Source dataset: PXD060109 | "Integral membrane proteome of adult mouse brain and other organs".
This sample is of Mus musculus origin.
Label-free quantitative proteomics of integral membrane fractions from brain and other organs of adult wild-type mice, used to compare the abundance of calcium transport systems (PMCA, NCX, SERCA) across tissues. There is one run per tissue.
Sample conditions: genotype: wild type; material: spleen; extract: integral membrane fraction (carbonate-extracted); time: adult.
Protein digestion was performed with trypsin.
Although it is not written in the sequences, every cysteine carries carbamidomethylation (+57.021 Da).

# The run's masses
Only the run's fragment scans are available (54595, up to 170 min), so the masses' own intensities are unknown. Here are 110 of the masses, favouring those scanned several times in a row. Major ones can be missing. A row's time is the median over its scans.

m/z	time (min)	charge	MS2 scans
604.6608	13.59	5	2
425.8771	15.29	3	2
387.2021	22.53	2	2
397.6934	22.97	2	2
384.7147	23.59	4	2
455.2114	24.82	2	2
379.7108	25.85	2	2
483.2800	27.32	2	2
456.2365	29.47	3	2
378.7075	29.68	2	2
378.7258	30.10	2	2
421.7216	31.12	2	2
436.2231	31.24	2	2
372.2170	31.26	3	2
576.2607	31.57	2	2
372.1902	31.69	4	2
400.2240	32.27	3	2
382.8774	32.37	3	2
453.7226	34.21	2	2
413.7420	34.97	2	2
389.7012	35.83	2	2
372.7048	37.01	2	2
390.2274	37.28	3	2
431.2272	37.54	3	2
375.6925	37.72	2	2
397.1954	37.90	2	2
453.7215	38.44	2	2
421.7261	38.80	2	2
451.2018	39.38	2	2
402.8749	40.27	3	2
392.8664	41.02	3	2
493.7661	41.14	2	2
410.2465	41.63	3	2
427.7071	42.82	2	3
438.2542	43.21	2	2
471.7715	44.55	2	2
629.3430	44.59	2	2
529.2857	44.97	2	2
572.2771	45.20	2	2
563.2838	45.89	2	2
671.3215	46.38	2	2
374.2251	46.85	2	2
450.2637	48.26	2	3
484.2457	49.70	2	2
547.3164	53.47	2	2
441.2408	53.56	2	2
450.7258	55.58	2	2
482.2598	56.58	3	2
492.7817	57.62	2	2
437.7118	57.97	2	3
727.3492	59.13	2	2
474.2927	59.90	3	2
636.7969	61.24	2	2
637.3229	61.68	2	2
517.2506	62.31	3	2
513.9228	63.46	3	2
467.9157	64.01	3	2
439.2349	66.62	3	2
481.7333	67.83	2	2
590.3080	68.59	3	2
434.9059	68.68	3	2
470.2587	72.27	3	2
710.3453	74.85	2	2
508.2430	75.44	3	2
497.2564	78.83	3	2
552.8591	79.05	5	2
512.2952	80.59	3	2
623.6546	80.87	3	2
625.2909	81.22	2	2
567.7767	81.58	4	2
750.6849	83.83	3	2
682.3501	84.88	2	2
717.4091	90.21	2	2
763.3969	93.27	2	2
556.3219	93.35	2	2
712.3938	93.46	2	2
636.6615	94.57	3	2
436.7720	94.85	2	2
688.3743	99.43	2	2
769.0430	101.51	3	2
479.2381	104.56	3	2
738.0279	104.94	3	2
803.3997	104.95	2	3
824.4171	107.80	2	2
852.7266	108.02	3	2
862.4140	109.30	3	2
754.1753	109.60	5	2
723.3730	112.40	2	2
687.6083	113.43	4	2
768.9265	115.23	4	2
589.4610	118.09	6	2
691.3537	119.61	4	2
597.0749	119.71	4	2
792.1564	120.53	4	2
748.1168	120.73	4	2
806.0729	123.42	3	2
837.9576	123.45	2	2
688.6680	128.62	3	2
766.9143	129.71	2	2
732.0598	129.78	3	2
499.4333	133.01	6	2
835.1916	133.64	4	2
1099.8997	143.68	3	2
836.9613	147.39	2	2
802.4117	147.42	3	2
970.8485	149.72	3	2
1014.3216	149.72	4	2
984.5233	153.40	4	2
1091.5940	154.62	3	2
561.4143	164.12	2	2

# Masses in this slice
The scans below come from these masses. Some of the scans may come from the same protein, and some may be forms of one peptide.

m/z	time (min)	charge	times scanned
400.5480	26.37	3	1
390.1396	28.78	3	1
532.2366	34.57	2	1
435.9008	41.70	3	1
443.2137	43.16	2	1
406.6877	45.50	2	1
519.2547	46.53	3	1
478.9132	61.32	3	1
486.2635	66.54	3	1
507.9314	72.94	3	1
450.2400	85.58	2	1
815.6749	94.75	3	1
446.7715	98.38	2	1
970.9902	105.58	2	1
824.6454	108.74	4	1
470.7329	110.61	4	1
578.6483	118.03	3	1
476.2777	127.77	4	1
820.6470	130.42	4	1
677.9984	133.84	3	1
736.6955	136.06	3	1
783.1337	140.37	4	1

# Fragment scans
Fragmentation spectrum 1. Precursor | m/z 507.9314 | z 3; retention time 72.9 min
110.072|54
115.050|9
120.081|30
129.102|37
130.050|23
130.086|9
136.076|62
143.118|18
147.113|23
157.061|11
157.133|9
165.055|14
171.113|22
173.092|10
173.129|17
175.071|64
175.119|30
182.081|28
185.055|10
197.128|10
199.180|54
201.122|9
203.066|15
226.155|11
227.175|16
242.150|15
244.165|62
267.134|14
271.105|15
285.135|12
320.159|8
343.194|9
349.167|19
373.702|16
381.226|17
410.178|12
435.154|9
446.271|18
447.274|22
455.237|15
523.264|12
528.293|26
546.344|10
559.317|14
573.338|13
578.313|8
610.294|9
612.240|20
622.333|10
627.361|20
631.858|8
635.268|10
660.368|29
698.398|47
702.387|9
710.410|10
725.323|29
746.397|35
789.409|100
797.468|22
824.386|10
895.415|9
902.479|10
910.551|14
Marked peaks: 110.072 [Imm-H] | 115.050 [int(GG)] | 120.081 [Imm-F] | 129.102 [y1-H2O+] | 130.086 [y1-NH3+] | 143.118 [int(VA-CO)] | 147.113 [y1+] | 171.113 [int(VA)] | 175.071 [a2+] | 185.055 [b2-H2O+] | 203.066 [b2+] | 226.155 [y2-H2O+] | 244.165 [y2+] | 271.105 [b6++] | 285.135 [int(FH)] | 381.226 [y3+] | 447.274 [y8-NH3++] | 455.237 [int(AVFH)] | 528.293 [y4+] | 612.240 [b7+] | 627.361 [y5+] | 631.858 [y12++] | 660.368 [y13++] | 698.398 [y6+] | 725.323 [b8+] | 797.468 [y7+] | 824.386 [b9+] | 895.415 [b10+] | 910.551 [y8+]
Peptide candidates:
1) DSGGSHALVAVFHPK | 0.99

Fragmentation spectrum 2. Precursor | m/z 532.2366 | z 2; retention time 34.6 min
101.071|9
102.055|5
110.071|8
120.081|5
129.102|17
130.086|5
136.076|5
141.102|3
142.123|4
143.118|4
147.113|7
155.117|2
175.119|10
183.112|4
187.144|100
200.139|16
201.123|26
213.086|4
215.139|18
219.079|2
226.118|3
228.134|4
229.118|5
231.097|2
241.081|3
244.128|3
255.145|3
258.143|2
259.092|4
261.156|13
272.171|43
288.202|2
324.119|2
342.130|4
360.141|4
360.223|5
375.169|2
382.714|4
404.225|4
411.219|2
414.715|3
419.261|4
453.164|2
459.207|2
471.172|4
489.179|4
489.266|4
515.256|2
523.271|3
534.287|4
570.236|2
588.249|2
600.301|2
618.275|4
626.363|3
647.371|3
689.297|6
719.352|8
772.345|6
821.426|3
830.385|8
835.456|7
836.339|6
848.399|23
Marked peaks: 175.119 [y1+] | 200.139 [a2+] | 228.134 [b2+] | 255.145 [y2-NH3+] | 272.171 [y2+] | 375.169 [b3+] | 689.297 [y6+] | 772.345 [y7-CH4SO+] | 836.339 [y7+]
Peptide candidates:
1) NIM[Oxidation]AACDPR | 0.99

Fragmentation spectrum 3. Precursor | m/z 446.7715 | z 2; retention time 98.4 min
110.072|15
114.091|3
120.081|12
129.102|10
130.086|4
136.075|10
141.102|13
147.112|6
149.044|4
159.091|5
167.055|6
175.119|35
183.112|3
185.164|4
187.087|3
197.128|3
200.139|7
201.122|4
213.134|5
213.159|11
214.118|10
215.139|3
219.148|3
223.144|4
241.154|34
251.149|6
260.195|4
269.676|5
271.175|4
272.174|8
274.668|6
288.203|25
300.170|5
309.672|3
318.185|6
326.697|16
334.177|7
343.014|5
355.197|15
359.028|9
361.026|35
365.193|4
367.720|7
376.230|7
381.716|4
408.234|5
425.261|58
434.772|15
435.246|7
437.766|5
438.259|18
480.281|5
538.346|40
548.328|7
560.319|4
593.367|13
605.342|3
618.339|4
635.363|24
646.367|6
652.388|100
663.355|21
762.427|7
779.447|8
Marked peaks: 110.072 [Imm-H] | 114.091 [a1+] | 175.119 [y1+] | 213.159 [a2+] | 214.118 [int(VN)] | 223.144 [b2-H2O+] | 241.154 [b2+] | 251.149 [int(LH)] | 269.676 [y4++] | 271.175 [y2-NH3+] | 288.203 [y2+] | 318.185 [y5-NH3++] | 326.697 [y5++] | 355.197 [b3+] | 365.193 [int(NLH)] | 367.720 [y6-NH3++] | 376.230 [y6++] | 408.234 [y3-NH3+] | 425.261 [y3+] | 437.766 [p-H2O++] | 438.259 [p-NH3++] | 538.346 [y4+] | 605.342 [b5+] | 635.363 [y5-NH3+] | 652.388 [y5+]
Peptide candidates:
1) [Formyl]-LVNLHLR | 0.75

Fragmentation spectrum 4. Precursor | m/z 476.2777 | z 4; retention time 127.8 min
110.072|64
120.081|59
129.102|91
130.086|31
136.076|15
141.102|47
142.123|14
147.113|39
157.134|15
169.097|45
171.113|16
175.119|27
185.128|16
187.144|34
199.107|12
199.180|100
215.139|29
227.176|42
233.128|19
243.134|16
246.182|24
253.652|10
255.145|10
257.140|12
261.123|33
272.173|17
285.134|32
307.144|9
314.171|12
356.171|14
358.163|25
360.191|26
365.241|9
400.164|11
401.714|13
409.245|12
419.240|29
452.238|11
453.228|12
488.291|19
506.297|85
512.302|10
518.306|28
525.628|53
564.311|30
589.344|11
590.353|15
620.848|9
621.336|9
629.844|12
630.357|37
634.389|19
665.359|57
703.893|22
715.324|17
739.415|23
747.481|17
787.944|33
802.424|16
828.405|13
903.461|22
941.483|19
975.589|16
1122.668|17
Marked peaks: 110.072 [Imm-H] | 120.081 [Imm-F] | 129.102 [y1-H2O+] | 130.086 [y1-NH3+] | 136.076 [Imm-Y] | 141.102 [int(PA-CO)] | 147.113 [y1+] | 169.097 [int(PA)] | 171.113 [int(TP-CO)] | 187.144 [int(LT-CO)] | 199.107 [int(TP)] | 199.180 [a2+] | 215.139 [int(LT)] | 227.176 [b2+] | 233.128 [int(PY-CO)] | 246.182 [y2+] | 253.652 [y4++] | 257.140 [int(FH-CO)] | 261.123 [int(PY)] | 285.134 [int(FH)] | 356.171 [int(AFH)] | 360.191 [int(PYV)] | 400.164 [int(HFD)] | 409.245 [y3+] | 453.228 [int(PAFH)] | 488.291 [y8++] | 506.297 [y4+] | 525.628 [y13+++] | 630.357 [y10++] | 634.389 [y5+] | 703.893 [y11++] | 715.324 [int(PAFHFD)] | 739.415 [y12++] | 747.481 [y6+] | 787.944 [y13++] | 975.589 [y8+] | 1122.668 [y9+]
Peptide candidates:
1) LLTPAFHFDILKPYVK | 0.99

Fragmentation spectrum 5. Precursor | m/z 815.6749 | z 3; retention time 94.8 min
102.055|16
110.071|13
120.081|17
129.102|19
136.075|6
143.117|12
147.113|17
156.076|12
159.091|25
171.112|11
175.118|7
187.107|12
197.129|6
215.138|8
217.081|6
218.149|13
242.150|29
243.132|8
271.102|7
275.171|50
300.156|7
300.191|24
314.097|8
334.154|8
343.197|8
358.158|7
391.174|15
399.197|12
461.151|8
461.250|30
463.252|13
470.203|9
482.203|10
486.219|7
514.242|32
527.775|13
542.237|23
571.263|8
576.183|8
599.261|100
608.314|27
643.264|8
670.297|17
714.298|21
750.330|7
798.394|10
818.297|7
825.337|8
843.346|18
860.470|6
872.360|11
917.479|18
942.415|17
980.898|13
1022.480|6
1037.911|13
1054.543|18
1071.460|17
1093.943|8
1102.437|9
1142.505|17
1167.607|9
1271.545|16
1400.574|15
Marked peaks: 102.055 [Imm-E] | 110.071 [Imm-H] | 156.076 [y1+] | 242.150 [b3+] | 271.102 [y2+] | 300.156 [int(GLE)] | 358.158 [int(LED)] | 399.197 [y3+] | 461.151 [int(EDSE)] | 486.219 [b5+] | 643.264 [y5+] | 714.298 [y6+] | 750.330 [y13++] | 825.337 [y7-H2O+] | 843.346 [y7+] | 872.360 [y15++] | 942.415 [y8+] | 1037.911 [y18++] | 1071.460 [y9+] | 1102.437 [y19++] | 1142.505 [y10+] | 1271.545 [y11+] | 1400.574 [y12+]
Peptide candidates:
1) AGLEDSEEDVEEAEVEAEDKDH | 0.99

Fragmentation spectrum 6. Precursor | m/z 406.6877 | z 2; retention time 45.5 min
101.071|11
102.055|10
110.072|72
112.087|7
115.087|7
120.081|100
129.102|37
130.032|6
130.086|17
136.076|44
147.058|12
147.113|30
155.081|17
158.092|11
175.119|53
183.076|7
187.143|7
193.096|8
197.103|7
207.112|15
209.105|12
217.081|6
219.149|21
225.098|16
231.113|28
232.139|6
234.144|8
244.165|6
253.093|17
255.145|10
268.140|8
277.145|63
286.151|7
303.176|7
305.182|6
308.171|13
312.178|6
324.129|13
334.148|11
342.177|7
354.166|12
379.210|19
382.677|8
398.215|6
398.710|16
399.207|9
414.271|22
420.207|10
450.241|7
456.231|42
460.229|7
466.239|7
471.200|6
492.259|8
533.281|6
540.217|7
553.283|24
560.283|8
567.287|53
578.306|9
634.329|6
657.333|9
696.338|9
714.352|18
Marked peaks: none
Peptide candidates: no reliable match

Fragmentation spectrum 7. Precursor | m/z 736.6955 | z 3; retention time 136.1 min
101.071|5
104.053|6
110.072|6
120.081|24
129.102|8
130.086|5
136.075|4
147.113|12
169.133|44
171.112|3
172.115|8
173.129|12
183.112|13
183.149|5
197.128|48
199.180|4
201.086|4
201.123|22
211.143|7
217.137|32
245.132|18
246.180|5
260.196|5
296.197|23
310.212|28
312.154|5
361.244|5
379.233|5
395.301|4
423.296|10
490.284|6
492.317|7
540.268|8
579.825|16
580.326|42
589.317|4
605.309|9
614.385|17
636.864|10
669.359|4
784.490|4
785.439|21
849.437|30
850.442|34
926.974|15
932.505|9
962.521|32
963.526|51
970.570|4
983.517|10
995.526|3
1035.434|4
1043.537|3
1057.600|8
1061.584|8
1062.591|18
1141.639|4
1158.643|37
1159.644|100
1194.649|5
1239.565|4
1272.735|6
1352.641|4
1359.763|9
Marked peaks: 101.071 [Imm-Q] | 120.081 [Imm-F] | 129.102 [y1-H2O+] | 130.086 [y1-NH3+] | 147.113 [y1+] | 201.086 [b2+] | 246.180 [y2+] | 589.317 [y5+] | 785.439 [y7+] | 932.505 [y8+] | 1043.537 [y9-NH3+]
Peptide candidates:
1) EALTDADDFGLQFPVDLDVK | 0.90
Apparently also in the isolation window: ISLPVILMDETLK/2 at m/z 736.42, with 201.123 [b2+] | 260.196 [y2+] | 361.244 [y3+] | 490.284 [y4+] | 605.309 [y5+] | 849.437 [y7+] | 962.521 [y8+] | 1061.584 [y9+] | 1158.643 [y10+]

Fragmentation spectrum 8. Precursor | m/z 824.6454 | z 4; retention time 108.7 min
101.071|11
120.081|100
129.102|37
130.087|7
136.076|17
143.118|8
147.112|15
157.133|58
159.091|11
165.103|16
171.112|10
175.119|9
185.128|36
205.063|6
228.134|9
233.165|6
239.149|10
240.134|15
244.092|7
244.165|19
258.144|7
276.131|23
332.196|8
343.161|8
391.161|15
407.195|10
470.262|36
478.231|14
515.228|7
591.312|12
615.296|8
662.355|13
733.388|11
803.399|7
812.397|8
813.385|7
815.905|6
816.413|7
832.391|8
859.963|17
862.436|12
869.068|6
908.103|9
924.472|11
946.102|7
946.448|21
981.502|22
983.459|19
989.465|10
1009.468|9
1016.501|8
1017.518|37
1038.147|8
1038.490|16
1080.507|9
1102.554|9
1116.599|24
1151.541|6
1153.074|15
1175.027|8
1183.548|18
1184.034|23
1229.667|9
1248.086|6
Marked peaks: 101.071 [Imm-Q] | 120.081 [Imm-F] | 129.102 [y1-H2O+] | 130.087 [y1-NH3+] | 147.112 [y1+] | 157.133 [a2+] | 159.091 [Imm-W] | 185.128 [b2+] | 258.144 [y2-H2O+] | 332.196 [b3+] | 343.161 [int(QDV)] | 391.161 [int(FQD)] | 407.195 [y3+] | 478.231 [y4+] | 591.312 [y5+] | 662.355 [y6+] | 733.388 [y7+] | 812.397 [y15++] | 862.436 [y8+] | 946.102 [y25+++] | 1009.468 [y9+] | 1016.501 [y10-CH4SO+] | 1080.507 [y10+] | 1151.541 [y21-CH4SO++] | 1175.027 [y21-NH3++] | 1183.548 [y21++]
Peptide candidates:
1) ALFQDVQKPSQDEWGKTQEAM[Oxidation]EAALAMEK | 0.99

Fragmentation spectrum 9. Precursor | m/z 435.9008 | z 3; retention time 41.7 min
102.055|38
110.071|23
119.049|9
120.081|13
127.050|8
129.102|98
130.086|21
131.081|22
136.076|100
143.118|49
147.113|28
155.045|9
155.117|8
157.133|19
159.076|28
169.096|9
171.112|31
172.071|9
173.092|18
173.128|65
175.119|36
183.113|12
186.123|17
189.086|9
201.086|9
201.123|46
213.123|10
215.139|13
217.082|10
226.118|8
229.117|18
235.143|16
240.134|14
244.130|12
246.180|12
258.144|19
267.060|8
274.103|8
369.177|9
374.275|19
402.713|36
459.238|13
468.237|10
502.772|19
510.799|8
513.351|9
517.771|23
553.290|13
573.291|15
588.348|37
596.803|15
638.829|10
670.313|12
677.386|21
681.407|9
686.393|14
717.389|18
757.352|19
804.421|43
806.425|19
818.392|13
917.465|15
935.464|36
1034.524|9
Marked peaks: 102.055 [Imm-E] | 173.128 [a2+] | 183.113 [b2-H2O+] | 201.123 [b2+] | 240.134 [int(SAV-H2O)] | 246.180 [y2+] | 258.144 [int(SAV)] | 374.275 [y3+] | 468.237 [y8++] | 517.771 [y9++] | 553.290 [y10++] | 596.803 [y11++] | 677.386 [y6+] | 806.425 [y7+] | 917.465 [y8-H2O+] | 935.464 [y8+] | 1034.524 [y9+]
Peptide candidates:
1) LSAVEESTDKKV | 0.99

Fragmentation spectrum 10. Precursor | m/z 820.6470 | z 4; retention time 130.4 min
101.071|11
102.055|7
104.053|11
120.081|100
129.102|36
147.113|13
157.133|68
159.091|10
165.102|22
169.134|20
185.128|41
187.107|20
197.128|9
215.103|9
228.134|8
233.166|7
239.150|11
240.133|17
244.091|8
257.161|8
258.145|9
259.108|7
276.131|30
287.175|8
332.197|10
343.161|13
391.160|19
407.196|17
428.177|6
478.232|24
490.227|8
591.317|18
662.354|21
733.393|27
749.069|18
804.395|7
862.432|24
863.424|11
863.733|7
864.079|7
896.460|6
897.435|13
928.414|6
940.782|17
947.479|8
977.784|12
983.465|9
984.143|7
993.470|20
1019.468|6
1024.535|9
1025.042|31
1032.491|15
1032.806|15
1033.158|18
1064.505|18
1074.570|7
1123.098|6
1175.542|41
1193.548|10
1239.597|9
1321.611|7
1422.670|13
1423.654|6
Compared with scan 8, the neutral mass is about 15.99 Da lighter. Shared peaks include scan 8's b3+, y1+, y3+, y4+, y5+, y6+, y7+ and y8+. Moved by the same mass, divided by the ion's charge: that scan's y9+ to 993.470, y10+ to 1064.505, y15++ to 804.395, y21++ to 1175.542, y25+++ to 940.782.
Marked peaks: 101.071 [Imm-Q] | 102.055 [Imm-E] | 104.053 [Imm-M] | 120.081 [Imm-F] | 129.102 [y1-H2O+] | 147.113 [y1+] | 157.133 [a2+] | 159.091 [Imm-W] | 185.128 [b2+] | 187.107 [int(DV-CO)] | 215.103 [int(DV)] | 228.134 [int(VQ)] | 244.091 [int(QD)] | 257.161 [int(QK)] | 258.145 [y2-H2O+] | 332.197 [b3+] | 343.161 [int(QDV)] | 391.160 [int(FQD)] | 407.196 [y3+] | 428.177 [int(PSQD)] | 478.232 [y4+] | 490.227 [int(FQDV)] | 591.317 [y5+] | 662.354 [y6+] | 733.393 [y7+] | 804.395 [y15++] | 862.432 [y8+] | 897.435 [y16++] | 940.782 [y25+++] | 983.465 [y26+++] | 993.470 [y9+] | 1019.468 [y18++] | 1032.491 [y27+++] | 1064.505 [y10+] | 1175.542 [y21++] | 1193.548 [y11+] | 1239.597 [y22++] | 1321.611 [y12+] | 1422.670 [y13+]
Peptide candidates:
1) ALFQDVQKPSQDEWGKTQEAMEAALAMEK | 0.99

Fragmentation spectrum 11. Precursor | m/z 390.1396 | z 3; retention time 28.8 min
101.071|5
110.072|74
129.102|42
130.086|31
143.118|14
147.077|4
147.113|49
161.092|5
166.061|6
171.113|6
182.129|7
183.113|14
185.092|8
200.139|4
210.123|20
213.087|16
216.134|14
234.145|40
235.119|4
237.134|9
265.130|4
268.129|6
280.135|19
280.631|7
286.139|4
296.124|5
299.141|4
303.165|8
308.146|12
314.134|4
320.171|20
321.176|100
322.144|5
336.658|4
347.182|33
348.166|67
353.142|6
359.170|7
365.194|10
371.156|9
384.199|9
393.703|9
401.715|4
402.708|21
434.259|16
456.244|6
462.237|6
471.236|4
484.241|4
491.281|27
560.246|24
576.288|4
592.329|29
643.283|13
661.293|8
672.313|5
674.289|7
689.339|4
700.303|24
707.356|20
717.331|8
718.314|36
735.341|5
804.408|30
Marked peaks: none
Peptide candidates: unidentified
Seems to contain ions of: QVHPDTGISSK/3 at m/z 390.20, with 147.113 [y1+] | 234.145 [y2+] | 321.176 [y3+] | 365.194 [b3+] | 434.259 [y4+] | 491.281 [y5+] | 592.329 [y6+] | 707.356 [y7+] | 735.341 [b7+] | 804.408 [y8+]

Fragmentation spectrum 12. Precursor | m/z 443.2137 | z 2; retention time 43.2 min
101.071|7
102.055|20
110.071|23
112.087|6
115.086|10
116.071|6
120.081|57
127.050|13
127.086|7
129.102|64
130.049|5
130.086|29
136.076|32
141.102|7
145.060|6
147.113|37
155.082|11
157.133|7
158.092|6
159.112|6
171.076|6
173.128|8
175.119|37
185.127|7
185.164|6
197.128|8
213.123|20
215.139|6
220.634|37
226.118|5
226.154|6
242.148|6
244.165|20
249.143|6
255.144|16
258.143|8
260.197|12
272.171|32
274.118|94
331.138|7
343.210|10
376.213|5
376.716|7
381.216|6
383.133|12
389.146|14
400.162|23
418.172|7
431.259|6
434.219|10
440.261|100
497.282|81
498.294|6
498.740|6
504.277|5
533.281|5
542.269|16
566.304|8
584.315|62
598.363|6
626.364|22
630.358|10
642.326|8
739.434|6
Marked peaks: none
Peptide candidates: unidentified

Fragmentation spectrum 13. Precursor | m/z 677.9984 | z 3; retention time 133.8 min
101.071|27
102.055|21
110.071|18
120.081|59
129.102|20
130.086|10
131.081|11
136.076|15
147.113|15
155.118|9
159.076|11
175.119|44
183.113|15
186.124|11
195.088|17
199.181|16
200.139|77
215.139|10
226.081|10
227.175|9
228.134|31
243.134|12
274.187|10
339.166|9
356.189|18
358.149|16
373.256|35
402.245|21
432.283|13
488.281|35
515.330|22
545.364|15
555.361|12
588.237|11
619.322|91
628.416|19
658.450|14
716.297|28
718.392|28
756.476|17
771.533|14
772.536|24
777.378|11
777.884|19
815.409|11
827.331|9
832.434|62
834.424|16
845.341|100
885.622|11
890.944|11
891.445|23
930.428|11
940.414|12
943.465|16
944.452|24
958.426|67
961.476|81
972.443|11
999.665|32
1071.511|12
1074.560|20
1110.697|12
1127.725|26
Marked peaks: 102.055 [Imm-E] | 110.071 [Imm-H] | 136.076 [Imm-Y] | 175.119 [y1+] | 195.088 [b2+] | 199.181 [int(LI-CO)] | 215.139 [int(EL-CO)] | 227.175 [int(LI)] | 243.134 [int(EL)] | 274.187 [y2+] | 358.149 [b3+] | 373.256 [y3+] | 488.281 [y4+] | 588.237 [b5+] | 619.322 [y5+] | 716.297 [b7+] | 718.392 [y6+] | 815.409 [y7-NH3+] | 827.331 [b8-H2O+] | 832.434 [y7+] | 845.341 [b8+] | 930.428 [a9+] | 940.414 [b9-H2O+] | 943.465 [y8-H2O+] | 944.452 [y8-NH3+] | 958.426 [b9+] | 961.476 [y8+] | 1071.511 [b10+] | 1074.560 [y9+]
Peptide candidates:
1) GHYTEGAELIENVMDVVR | 0.99
Apparently also in the isolation window: NLQNLLILTAIK/2 at m/z 677.43, with 147.113 [y1+] | 228.134 [b2+] | 432.283 [y4+] | 545.364 [y5+] | 658.450 [y6+] | 771.533 [y7+]

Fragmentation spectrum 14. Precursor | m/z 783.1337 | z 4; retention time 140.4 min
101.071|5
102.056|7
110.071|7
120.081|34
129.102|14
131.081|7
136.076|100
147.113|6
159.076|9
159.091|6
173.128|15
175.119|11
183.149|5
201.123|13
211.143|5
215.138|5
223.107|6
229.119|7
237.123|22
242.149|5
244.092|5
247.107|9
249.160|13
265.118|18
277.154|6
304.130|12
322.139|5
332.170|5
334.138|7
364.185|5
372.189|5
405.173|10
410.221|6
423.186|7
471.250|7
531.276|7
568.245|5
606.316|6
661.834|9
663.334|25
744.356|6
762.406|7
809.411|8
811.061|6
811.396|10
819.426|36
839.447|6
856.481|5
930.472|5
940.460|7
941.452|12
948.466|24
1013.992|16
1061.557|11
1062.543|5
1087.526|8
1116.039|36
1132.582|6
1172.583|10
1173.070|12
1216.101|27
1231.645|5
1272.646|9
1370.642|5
Marked peaks: 102.056 [Imm-E] | 110.071 [Imm-H] | 120.081 [Imm-F] | 131.081 [a2+] | 136.076 [Imm-Y] | 159.076 [b2+] | 173.128 [int(LS-CO)] | 175.119 [y1+] | 201.123 [int(LS)] | 237.123 [int(YT-CO)] | 247.107 [int(YT-H2O)] | 249.160 [int(YL-CO)] | 265.118 [int(YT)] | 277.154 [int(YL)] | 304.130 [b3-H2O+] | 322.139 [b3+] | 332.170 [y5++] | 364.185 [int(YLS)] | 405.173 [b4-H2O+] | 410.221 [y7++] | 423.186 [b4+] | 531.276 [y9++] | 568.245 [b5-H2O+] | 606.316 [y4+] | 663.334 [y5+] | 744.356 [y19+++] | 762.406 [y6+] | 809.411 [y14++] | 811.061 [y21+++] | 811.396 [y21+++ isotope] | 819.426 [y7+] | 930.472 [y8-H2O+] | 940.460 [y16++] | 948.466 [y8+] | 1013.992 [y17++] | 1061.557 [y9+] | 1087.526 [y18++] | 1116.039 [y19++] | 1132.582 [y10+] | 1172.583 [y20++] | 1216.101 [y21++] | 1231.645 [y11+] | 1272.646 [y22++]
Peptide candidates:
1) ASYTYLSLGFFFDRDDVALEGVGHFFR | 0.99

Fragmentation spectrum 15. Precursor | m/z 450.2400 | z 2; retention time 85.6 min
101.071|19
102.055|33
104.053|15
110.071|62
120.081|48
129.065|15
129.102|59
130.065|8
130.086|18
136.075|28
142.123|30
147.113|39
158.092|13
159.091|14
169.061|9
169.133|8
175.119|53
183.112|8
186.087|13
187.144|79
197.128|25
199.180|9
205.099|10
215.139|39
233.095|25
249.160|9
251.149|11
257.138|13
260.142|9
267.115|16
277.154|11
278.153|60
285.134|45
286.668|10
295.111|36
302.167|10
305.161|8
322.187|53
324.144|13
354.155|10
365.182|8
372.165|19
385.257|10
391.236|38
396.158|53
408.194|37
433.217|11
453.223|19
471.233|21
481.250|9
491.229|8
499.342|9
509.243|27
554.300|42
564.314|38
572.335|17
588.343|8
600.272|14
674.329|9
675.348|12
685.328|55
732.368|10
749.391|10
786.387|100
Marked peaks: 104.053 [Imm-M] | 129.102 [y1-H2O+] | 130.086 [y1-NH3+] | 136.075 [Imm-Y] | 147.113 [y1+] | 187.144 [a2+] | 197.128 [b2-H2O+] | 215.139 [b2+] | 260.142 [y2-H2O+] | 278.153 [y2+] | 391.236 [y3+] | 396.158 [int(TMY)] | 408.194 [int(MYL)] | 481.250 [a4+] | 491.229 [b4-H2O+] | 509.243 [b4+] | 554.300 [y4+] | 786.387 [y6+]
Peptide candidates:
1) ITMYLMK | 0.99
Apparently also in the isolation window: HFSVEGQLEFR/3 at m/z 450.23, with 175.119 [y1+] | 285.134 [b2+] | 322.187 [y2+] | 372.165 [b3+] | 471.233 [b4+] | 564.314 [y4+] | 749.391 [y6+]

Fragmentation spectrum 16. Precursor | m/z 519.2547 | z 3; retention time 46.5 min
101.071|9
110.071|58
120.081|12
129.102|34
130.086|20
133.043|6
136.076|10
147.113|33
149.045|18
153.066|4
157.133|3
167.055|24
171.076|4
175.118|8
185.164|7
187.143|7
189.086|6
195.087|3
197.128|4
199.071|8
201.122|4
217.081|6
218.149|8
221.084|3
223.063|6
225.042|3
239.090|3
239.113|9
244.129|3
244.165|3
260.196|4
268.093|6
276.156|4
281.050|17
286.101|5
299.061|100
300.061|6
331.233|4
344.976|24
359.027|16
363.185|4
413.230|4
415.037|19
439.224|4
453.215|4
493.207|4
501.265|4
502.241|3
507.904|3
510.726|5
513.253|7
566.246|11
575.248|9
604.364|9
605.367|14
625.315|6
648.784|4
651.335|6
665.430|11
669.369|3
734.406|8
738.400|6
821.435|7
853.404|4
Marked peaks: 101.071 [Imm-Q] | 110.071 [Imm-H] | 120.081 [Imm-F] | 129.102 [y1-H2O+] | 130.086 [y1-NH3+] | 147.113 [y1+] | 239.113 [b2+] | 260.196 [y2+] | 439.224 [b4+] | 453.215 [b8++] | 510.726 [b9++] | 513.253 [p-H2O+++] | 566.246 [b10-H2O++] | 575.248 [b10++] | 648.784 [b11++] | 651.335 [y5+]
Peptide candidates:
1) HTLSSQNHDEFLK | 0.99

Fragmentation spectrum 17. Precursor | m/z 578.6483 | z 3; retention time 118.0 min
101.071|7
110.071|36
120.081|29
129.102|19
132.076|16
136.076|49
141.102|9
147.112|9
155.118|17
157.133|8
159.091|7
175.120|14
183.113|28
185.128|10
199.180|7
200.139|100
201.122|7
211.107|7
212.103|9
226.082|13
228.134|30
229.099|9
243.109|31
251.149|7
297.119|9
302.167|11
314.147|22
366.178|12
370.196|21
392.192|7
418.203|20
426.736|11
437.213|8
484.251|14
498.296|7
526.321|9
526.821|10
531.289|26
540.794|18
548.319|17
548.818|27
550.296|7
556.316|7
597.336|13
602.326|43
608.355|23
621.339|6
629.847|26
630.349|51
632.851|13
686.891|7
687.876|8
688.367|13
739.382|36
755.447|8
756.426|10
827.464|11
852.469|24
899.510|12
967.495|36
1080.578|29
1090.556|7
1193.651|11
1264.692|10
Marked peaks: 101.071 [Imm-Q] | 110.071 [Imm-H] | 157.133 [int(AL-CO)] | 175.120 [y1+] | 185.128 [int(AL)] | 200.139 [a2+] | 211.107 [b2-NH3+] | 228.134 [b2+] | 243.109 [int(NQ)] | 251.149 [int(LH)] | 314.147 [int(NQA)] | 366.178 [int(DLH)] | 370.196 [y7++] | 418.203 [y4+] | 426.736 [y8++] | 437.213 [int(DLHA)] | 484.251 [y9++] | 531.289 [y5+] | 540.794 [y10++] | 597.336 [y11++] | 602.326 [y6+] | 632.851 [y12++] | 687.876 [y13-H2O++] | 688.367 [y13-NH3++] | 739.382 [y7+] | 852.469 [y8+] | 967.495 [y9+] | 1080.578 [y10+] | 1193.651 [y11+] | 1264.692 [y12+]
Peptide candidates:
1) NLNQALLDLHALGS[Formyl]AR | 0.85

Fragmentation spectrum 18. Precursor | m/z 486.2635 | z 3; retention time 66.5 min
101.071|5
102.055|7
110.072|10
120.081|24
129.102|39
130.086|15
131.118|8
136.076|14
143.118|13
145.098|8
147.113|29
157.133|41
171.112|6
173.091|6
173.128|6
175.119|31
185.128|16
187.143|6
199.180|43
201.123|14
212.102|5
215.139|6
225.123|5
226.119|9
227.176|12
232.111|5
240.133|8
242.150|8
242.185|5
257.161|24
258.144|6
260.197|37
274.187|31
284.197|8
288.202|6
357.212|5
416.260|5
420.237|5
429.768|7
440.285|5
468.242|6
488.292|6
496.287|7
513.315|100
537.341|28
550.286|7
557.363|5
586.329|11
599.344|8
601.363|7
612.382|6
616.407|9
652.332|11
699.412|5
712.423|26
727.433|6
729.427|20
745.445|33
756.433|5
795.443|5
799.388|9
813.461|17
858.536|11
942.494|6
Marked peaks: 101.071 [Imm-Q] | 102.055 [Imm-E] | 157.133 [a2+] | 175.119 [y1+] | 185.128 [b2+] | 257.161 [y4++] | 288.202 [y2+] | 416.260 [y3+] | 496.287 [y4-NH3+] | 513.315 [y4+] | 612.382 [y5+] | 699.412 [y6+] | 756.433 [y7+] | 795.443 [y8-H2O+] | 813.461 [y8+] | 942.494 [y9+]
Peptide candidates:
1) AIASATEGGSVPQIR | 0.99

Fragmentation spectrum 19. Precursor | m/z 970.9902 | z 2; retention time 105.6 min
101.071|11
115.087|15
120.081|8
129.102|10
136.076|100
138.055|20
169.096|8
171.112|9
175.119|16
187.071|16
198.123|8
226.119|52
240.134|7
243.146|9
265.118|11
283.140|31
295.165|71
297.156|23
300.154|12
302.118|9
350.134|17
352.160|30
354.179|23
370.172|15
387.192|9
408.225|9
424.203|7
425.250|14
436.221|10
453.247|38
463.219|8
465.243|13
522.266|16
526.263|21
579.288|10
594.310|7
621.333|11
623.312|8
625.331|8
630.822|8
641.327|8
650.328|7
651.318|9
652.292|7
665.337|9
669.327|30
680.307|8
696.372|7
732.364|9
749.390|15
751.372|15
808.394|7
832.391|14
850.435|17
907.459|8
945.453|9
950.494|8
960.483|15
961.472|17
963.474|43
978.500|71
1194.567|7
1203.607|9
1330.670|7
Marked peaks: 101.071 [Imm-Q] | 136.076 [Imm-Y] | 169.096 [int(PA)] | 171.112 [b2+] | 187.071 [int(GE)] | 198.123 [int(PQ-CO)] | 226.119 [int(PQ)] | 283.140 [int(GPQ)] | 295.165 [y2+] | 297.156 [int(QPA)] | 300.154 [int(LGE)] | 350.134 [int(GEY)] | 354.179 [int(AGPQ)] | 370.172 [int(PQGS)] | 424.203 [y3+] | 425.250 [a5+] | 436.221 [b5-NH3+] | 453.247 [b5+] | 463.219 [y4-H2O+] | 522.266 [int(PQPAQ)] | 526.263 [int(PAQTGA)] | 594.310 [y5+] | 621.333 [b7+] | 623.312 [int(PQPAQT)] | 732.364 [b8-NH3+] | 749.390 [b8+] | 850.435 [b9+] | 907.459 [b10+] | 945.453 [y9-H2O+] | 960.483 [b11-H2O+] | 961.472 [b11-NH3+] | 963.474 [y9+] | 978.500 [b11+] | 1203.607 [b13+]
Peptide candidates:
1) VAGPQPAQTGAPQGSLGEYL | 0.99

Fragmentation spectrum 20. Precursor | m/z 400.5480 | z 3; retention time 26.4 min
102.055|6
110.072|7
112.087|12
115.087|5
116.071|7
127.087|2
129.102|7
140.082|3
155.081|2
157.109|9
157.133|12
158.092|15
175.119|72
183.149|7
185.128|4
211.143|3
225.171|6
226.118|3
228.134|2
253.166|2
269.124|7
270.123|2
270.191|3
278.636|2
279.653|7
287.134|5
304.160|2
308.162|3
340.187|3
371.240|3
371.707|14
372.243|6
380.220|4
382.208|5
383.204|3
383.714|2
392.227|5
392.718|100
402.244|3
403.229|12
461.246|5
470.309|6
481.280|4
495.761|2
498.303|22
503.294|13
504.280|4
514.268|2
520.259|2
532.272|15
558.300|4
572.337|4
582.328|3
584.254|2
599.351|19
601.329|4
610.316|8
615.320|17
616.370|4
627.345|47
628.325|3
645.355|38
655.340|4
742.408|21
Marked peaks: 110.072 [Imm-H] | 112.087 [Imm-R-NH3] | 157.109 [y1-H2O+] | 158.092 [y1-NH3+] | 175.119 [y1+] | 270.191 [y2-H2O+] | 383.204 [b4-CH4SO+] | 402.244 [y3+] | 503.294 [y4+] | 520.259 [b5-CH4SO+] | 584.254 [b5+] | 599.351 [y5-NH3+] | 616.370 [y5+]
Peptide candidates:
1) KM[Oxidation]GNHLTNLR | 0.90

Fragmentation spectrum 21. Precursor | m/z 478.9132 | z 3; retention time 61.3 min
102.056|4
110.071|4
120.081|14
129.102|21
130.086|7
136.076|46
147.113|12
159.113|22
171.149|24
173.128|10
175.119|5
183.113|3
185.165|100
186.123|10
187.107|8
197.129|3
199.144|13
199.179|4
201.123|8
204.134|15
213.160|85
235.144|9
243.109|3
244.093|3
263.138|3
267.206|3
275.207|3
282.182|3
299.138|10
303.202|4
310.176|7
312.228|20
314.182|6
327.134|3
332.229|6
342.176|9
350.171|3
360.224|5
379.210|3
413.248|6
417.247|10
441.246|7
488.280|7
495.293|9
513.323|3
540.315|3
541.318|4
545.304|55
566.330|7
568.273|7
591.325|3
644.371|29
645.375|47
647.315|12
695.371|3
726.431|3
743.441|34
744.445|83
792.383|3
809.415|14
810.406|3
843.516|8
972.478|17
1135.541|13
Marked peaks: 102.056 [Imm-E] | 129.102 [y1-H2O+] | 130.086 [y1-NH3+] | 136.076 [Imm-Y] | 147.113 [y1+] | 173.128 [a2+] | 183.113 [b2-H2O+] | 201.123 [b2+] | 275.207 [y2+] | 282.182 [b3-H2O+] | 332.229 [y3+] | 495.293 [y4+] | 566.330 [y5+] | 568.273 [y9++] | 695.371 [y6+] | 792.383 [y7-NH3+] | 809.415 [y7+] | 972.478 [y8+] | 1135.541 [y9+]
Peptide candidates:
1) ISVYYNEAYGKK | 0.99
Apparently also in the isolation window: LVVVGAGGVGK/2 at m/z 478.30, with 204.134 [y2+] | 213.160 [b2+] | 303.202 [y3+] | 312.228 [b3+] | 360.224 [y4+] | 417.247 [y5+] | 488.280 [y6+] | 545.304 [y7+] | 644.371 [y8+] | 743.441 [y9+]

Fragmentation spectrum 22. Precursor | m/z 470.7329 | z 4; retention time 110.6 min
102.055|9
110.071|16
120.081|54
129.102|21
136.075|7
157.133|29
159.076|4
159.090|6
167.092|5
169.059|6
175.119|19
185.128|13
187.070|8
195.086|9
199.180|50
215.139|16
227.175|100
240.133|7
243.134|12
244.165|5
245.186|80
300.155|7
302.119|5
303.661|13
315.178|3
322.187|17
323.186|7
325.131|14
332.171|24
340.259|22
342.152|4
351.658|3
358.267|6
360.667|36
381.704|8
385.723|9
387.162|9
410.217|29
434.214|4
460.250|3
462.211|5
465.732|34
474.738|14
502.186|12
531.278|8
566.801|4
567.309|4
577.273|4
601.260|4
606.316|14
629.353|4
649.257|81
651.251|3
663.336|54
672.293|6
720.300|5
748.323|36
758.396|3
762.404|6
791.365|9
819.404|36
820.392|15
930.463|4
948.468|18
Relative to scan 14, the neutral mass is about 1249.60 Da lighter. Shared peaks include that scan's y1+, y4+, y5+, y5++, y6+, y7++, y8+ and y9++.
Marked peaks: 102.055 [Imm-E] | 110.071 [Imm-H] | 120.081 [Imm-F] | 157.133 [int(AL-CO)] | 159.076 [int(EG-CO)] | 167.092 [int(GH-CO)] | 169.059 [int(EG-H2O)] | 175.119 [y1+] | 185.128 [int(AL)] | 187.070 [int(EG)] | 195.086 [int(GH)] | 215.139 [int(LE-CO)] | 243.134 [int(LE)] | 300.155 [int(LEG)] | 303.661 [y4++] | 322.187 [y2+] | 325.131 [b5++] | 332.171 [y5++] | 381.704 [y6++] | 387.162 [int(DRD)] | 410.217 [y7++] | 465.732 [y8-H2O++] | 474.738 [y8++] | 502.186 [int(DRDD)] | 531.278 [y9++] | 566.801 [y10++] | 606.316 [y4+] | 649.257 [b5+] | 663.336 [y5+] | 748.323 [b6+] | 762.404 [y6+] | 930.463 [y8-H2O+] | 948.468 [y8+]
Peptide candidates:
1) FDRDDVALEGVGHFFR | 0.99

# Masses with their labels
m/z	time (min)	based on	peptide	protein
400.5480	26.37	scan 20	KM[Oxidation]GNHLTNLR	Ftl1
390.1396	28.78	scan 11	unknown	-
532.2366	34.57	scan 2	NIM[Oxidation]AACDPR	Tubb1
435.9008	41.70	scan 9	LSAVEESTDKKV	Mlkl
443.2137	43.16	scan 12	unknown	-
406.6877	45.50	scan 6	unknown	-
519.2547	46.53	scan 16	HTLSSQNHDEFLK	Cyp4f16
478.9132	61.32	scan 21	ISVYYNEAYGKK	Tubb1
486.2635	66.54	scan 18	AIASATEGGSVPQIR	Aifm1
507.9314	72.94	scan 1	DSGGSHALVAVFHPK	Pvr
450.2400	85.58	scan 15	ITMYLMK	Sqor
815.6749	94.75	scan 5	AGLEDSEEDVEEAEVEAEDKDH	Tubb1
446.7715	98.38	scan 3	[Formyl]-LVNLHLR (uncertain)	Ftl1, if the peptide is right
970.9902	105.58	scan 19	VAGPQPAQTGAPQGSLGEYL	Ftl1
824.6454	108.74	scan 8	ALFQDVQKPSQDEWGKTQEAM[Oxidation]EAALAMEK	Ftl1
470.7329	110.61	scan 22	FDRDDVALEGVGHFFR	Ftl1
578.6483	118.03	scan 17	NLNQALLDLHALGS[Formyl]AR	Ftl1
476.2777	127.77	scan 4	LLTPAFHFDILKPYVK	Cyp4f16
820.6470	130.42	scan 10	ALFQDVQKPSQDEWGKTQEAMEAALAMEK	Ftl1
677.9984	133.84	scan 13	GHYTEGAELIENVMDVVR	Tubb1
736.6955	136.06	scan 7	EALTDADDFGLQFPVDLDVK	Plscr3
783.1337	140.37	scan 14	ASYTYLSLGFFFDRDDVALEGVGHFFR	Ftl1

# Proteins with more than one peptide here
- Scans 2, 5, 13 and 21: 4 peptides of Tubulin beta-1 chain (Tubb1, A2AQ07). These scans cover residues 47-58, 104-121, 298-306 and 430-451 of its 451 residues.
- Scans 4 and 16: 2 peptides of Cytochrome P450 CYP4F16 (Cyp4f16, Q99N17). These scans cover residues 150-165 and 276-288 of its 524 residues.
- Scans 8, 10, 14, 17, 19, 20 and 22: 6 peptides of Ferritin light chain 1 (Ftl1, P29391). These scans cover residues 27-53, 77-121, 144-153 and 155-174 of its 183 residues. Scan 3 may belong here too.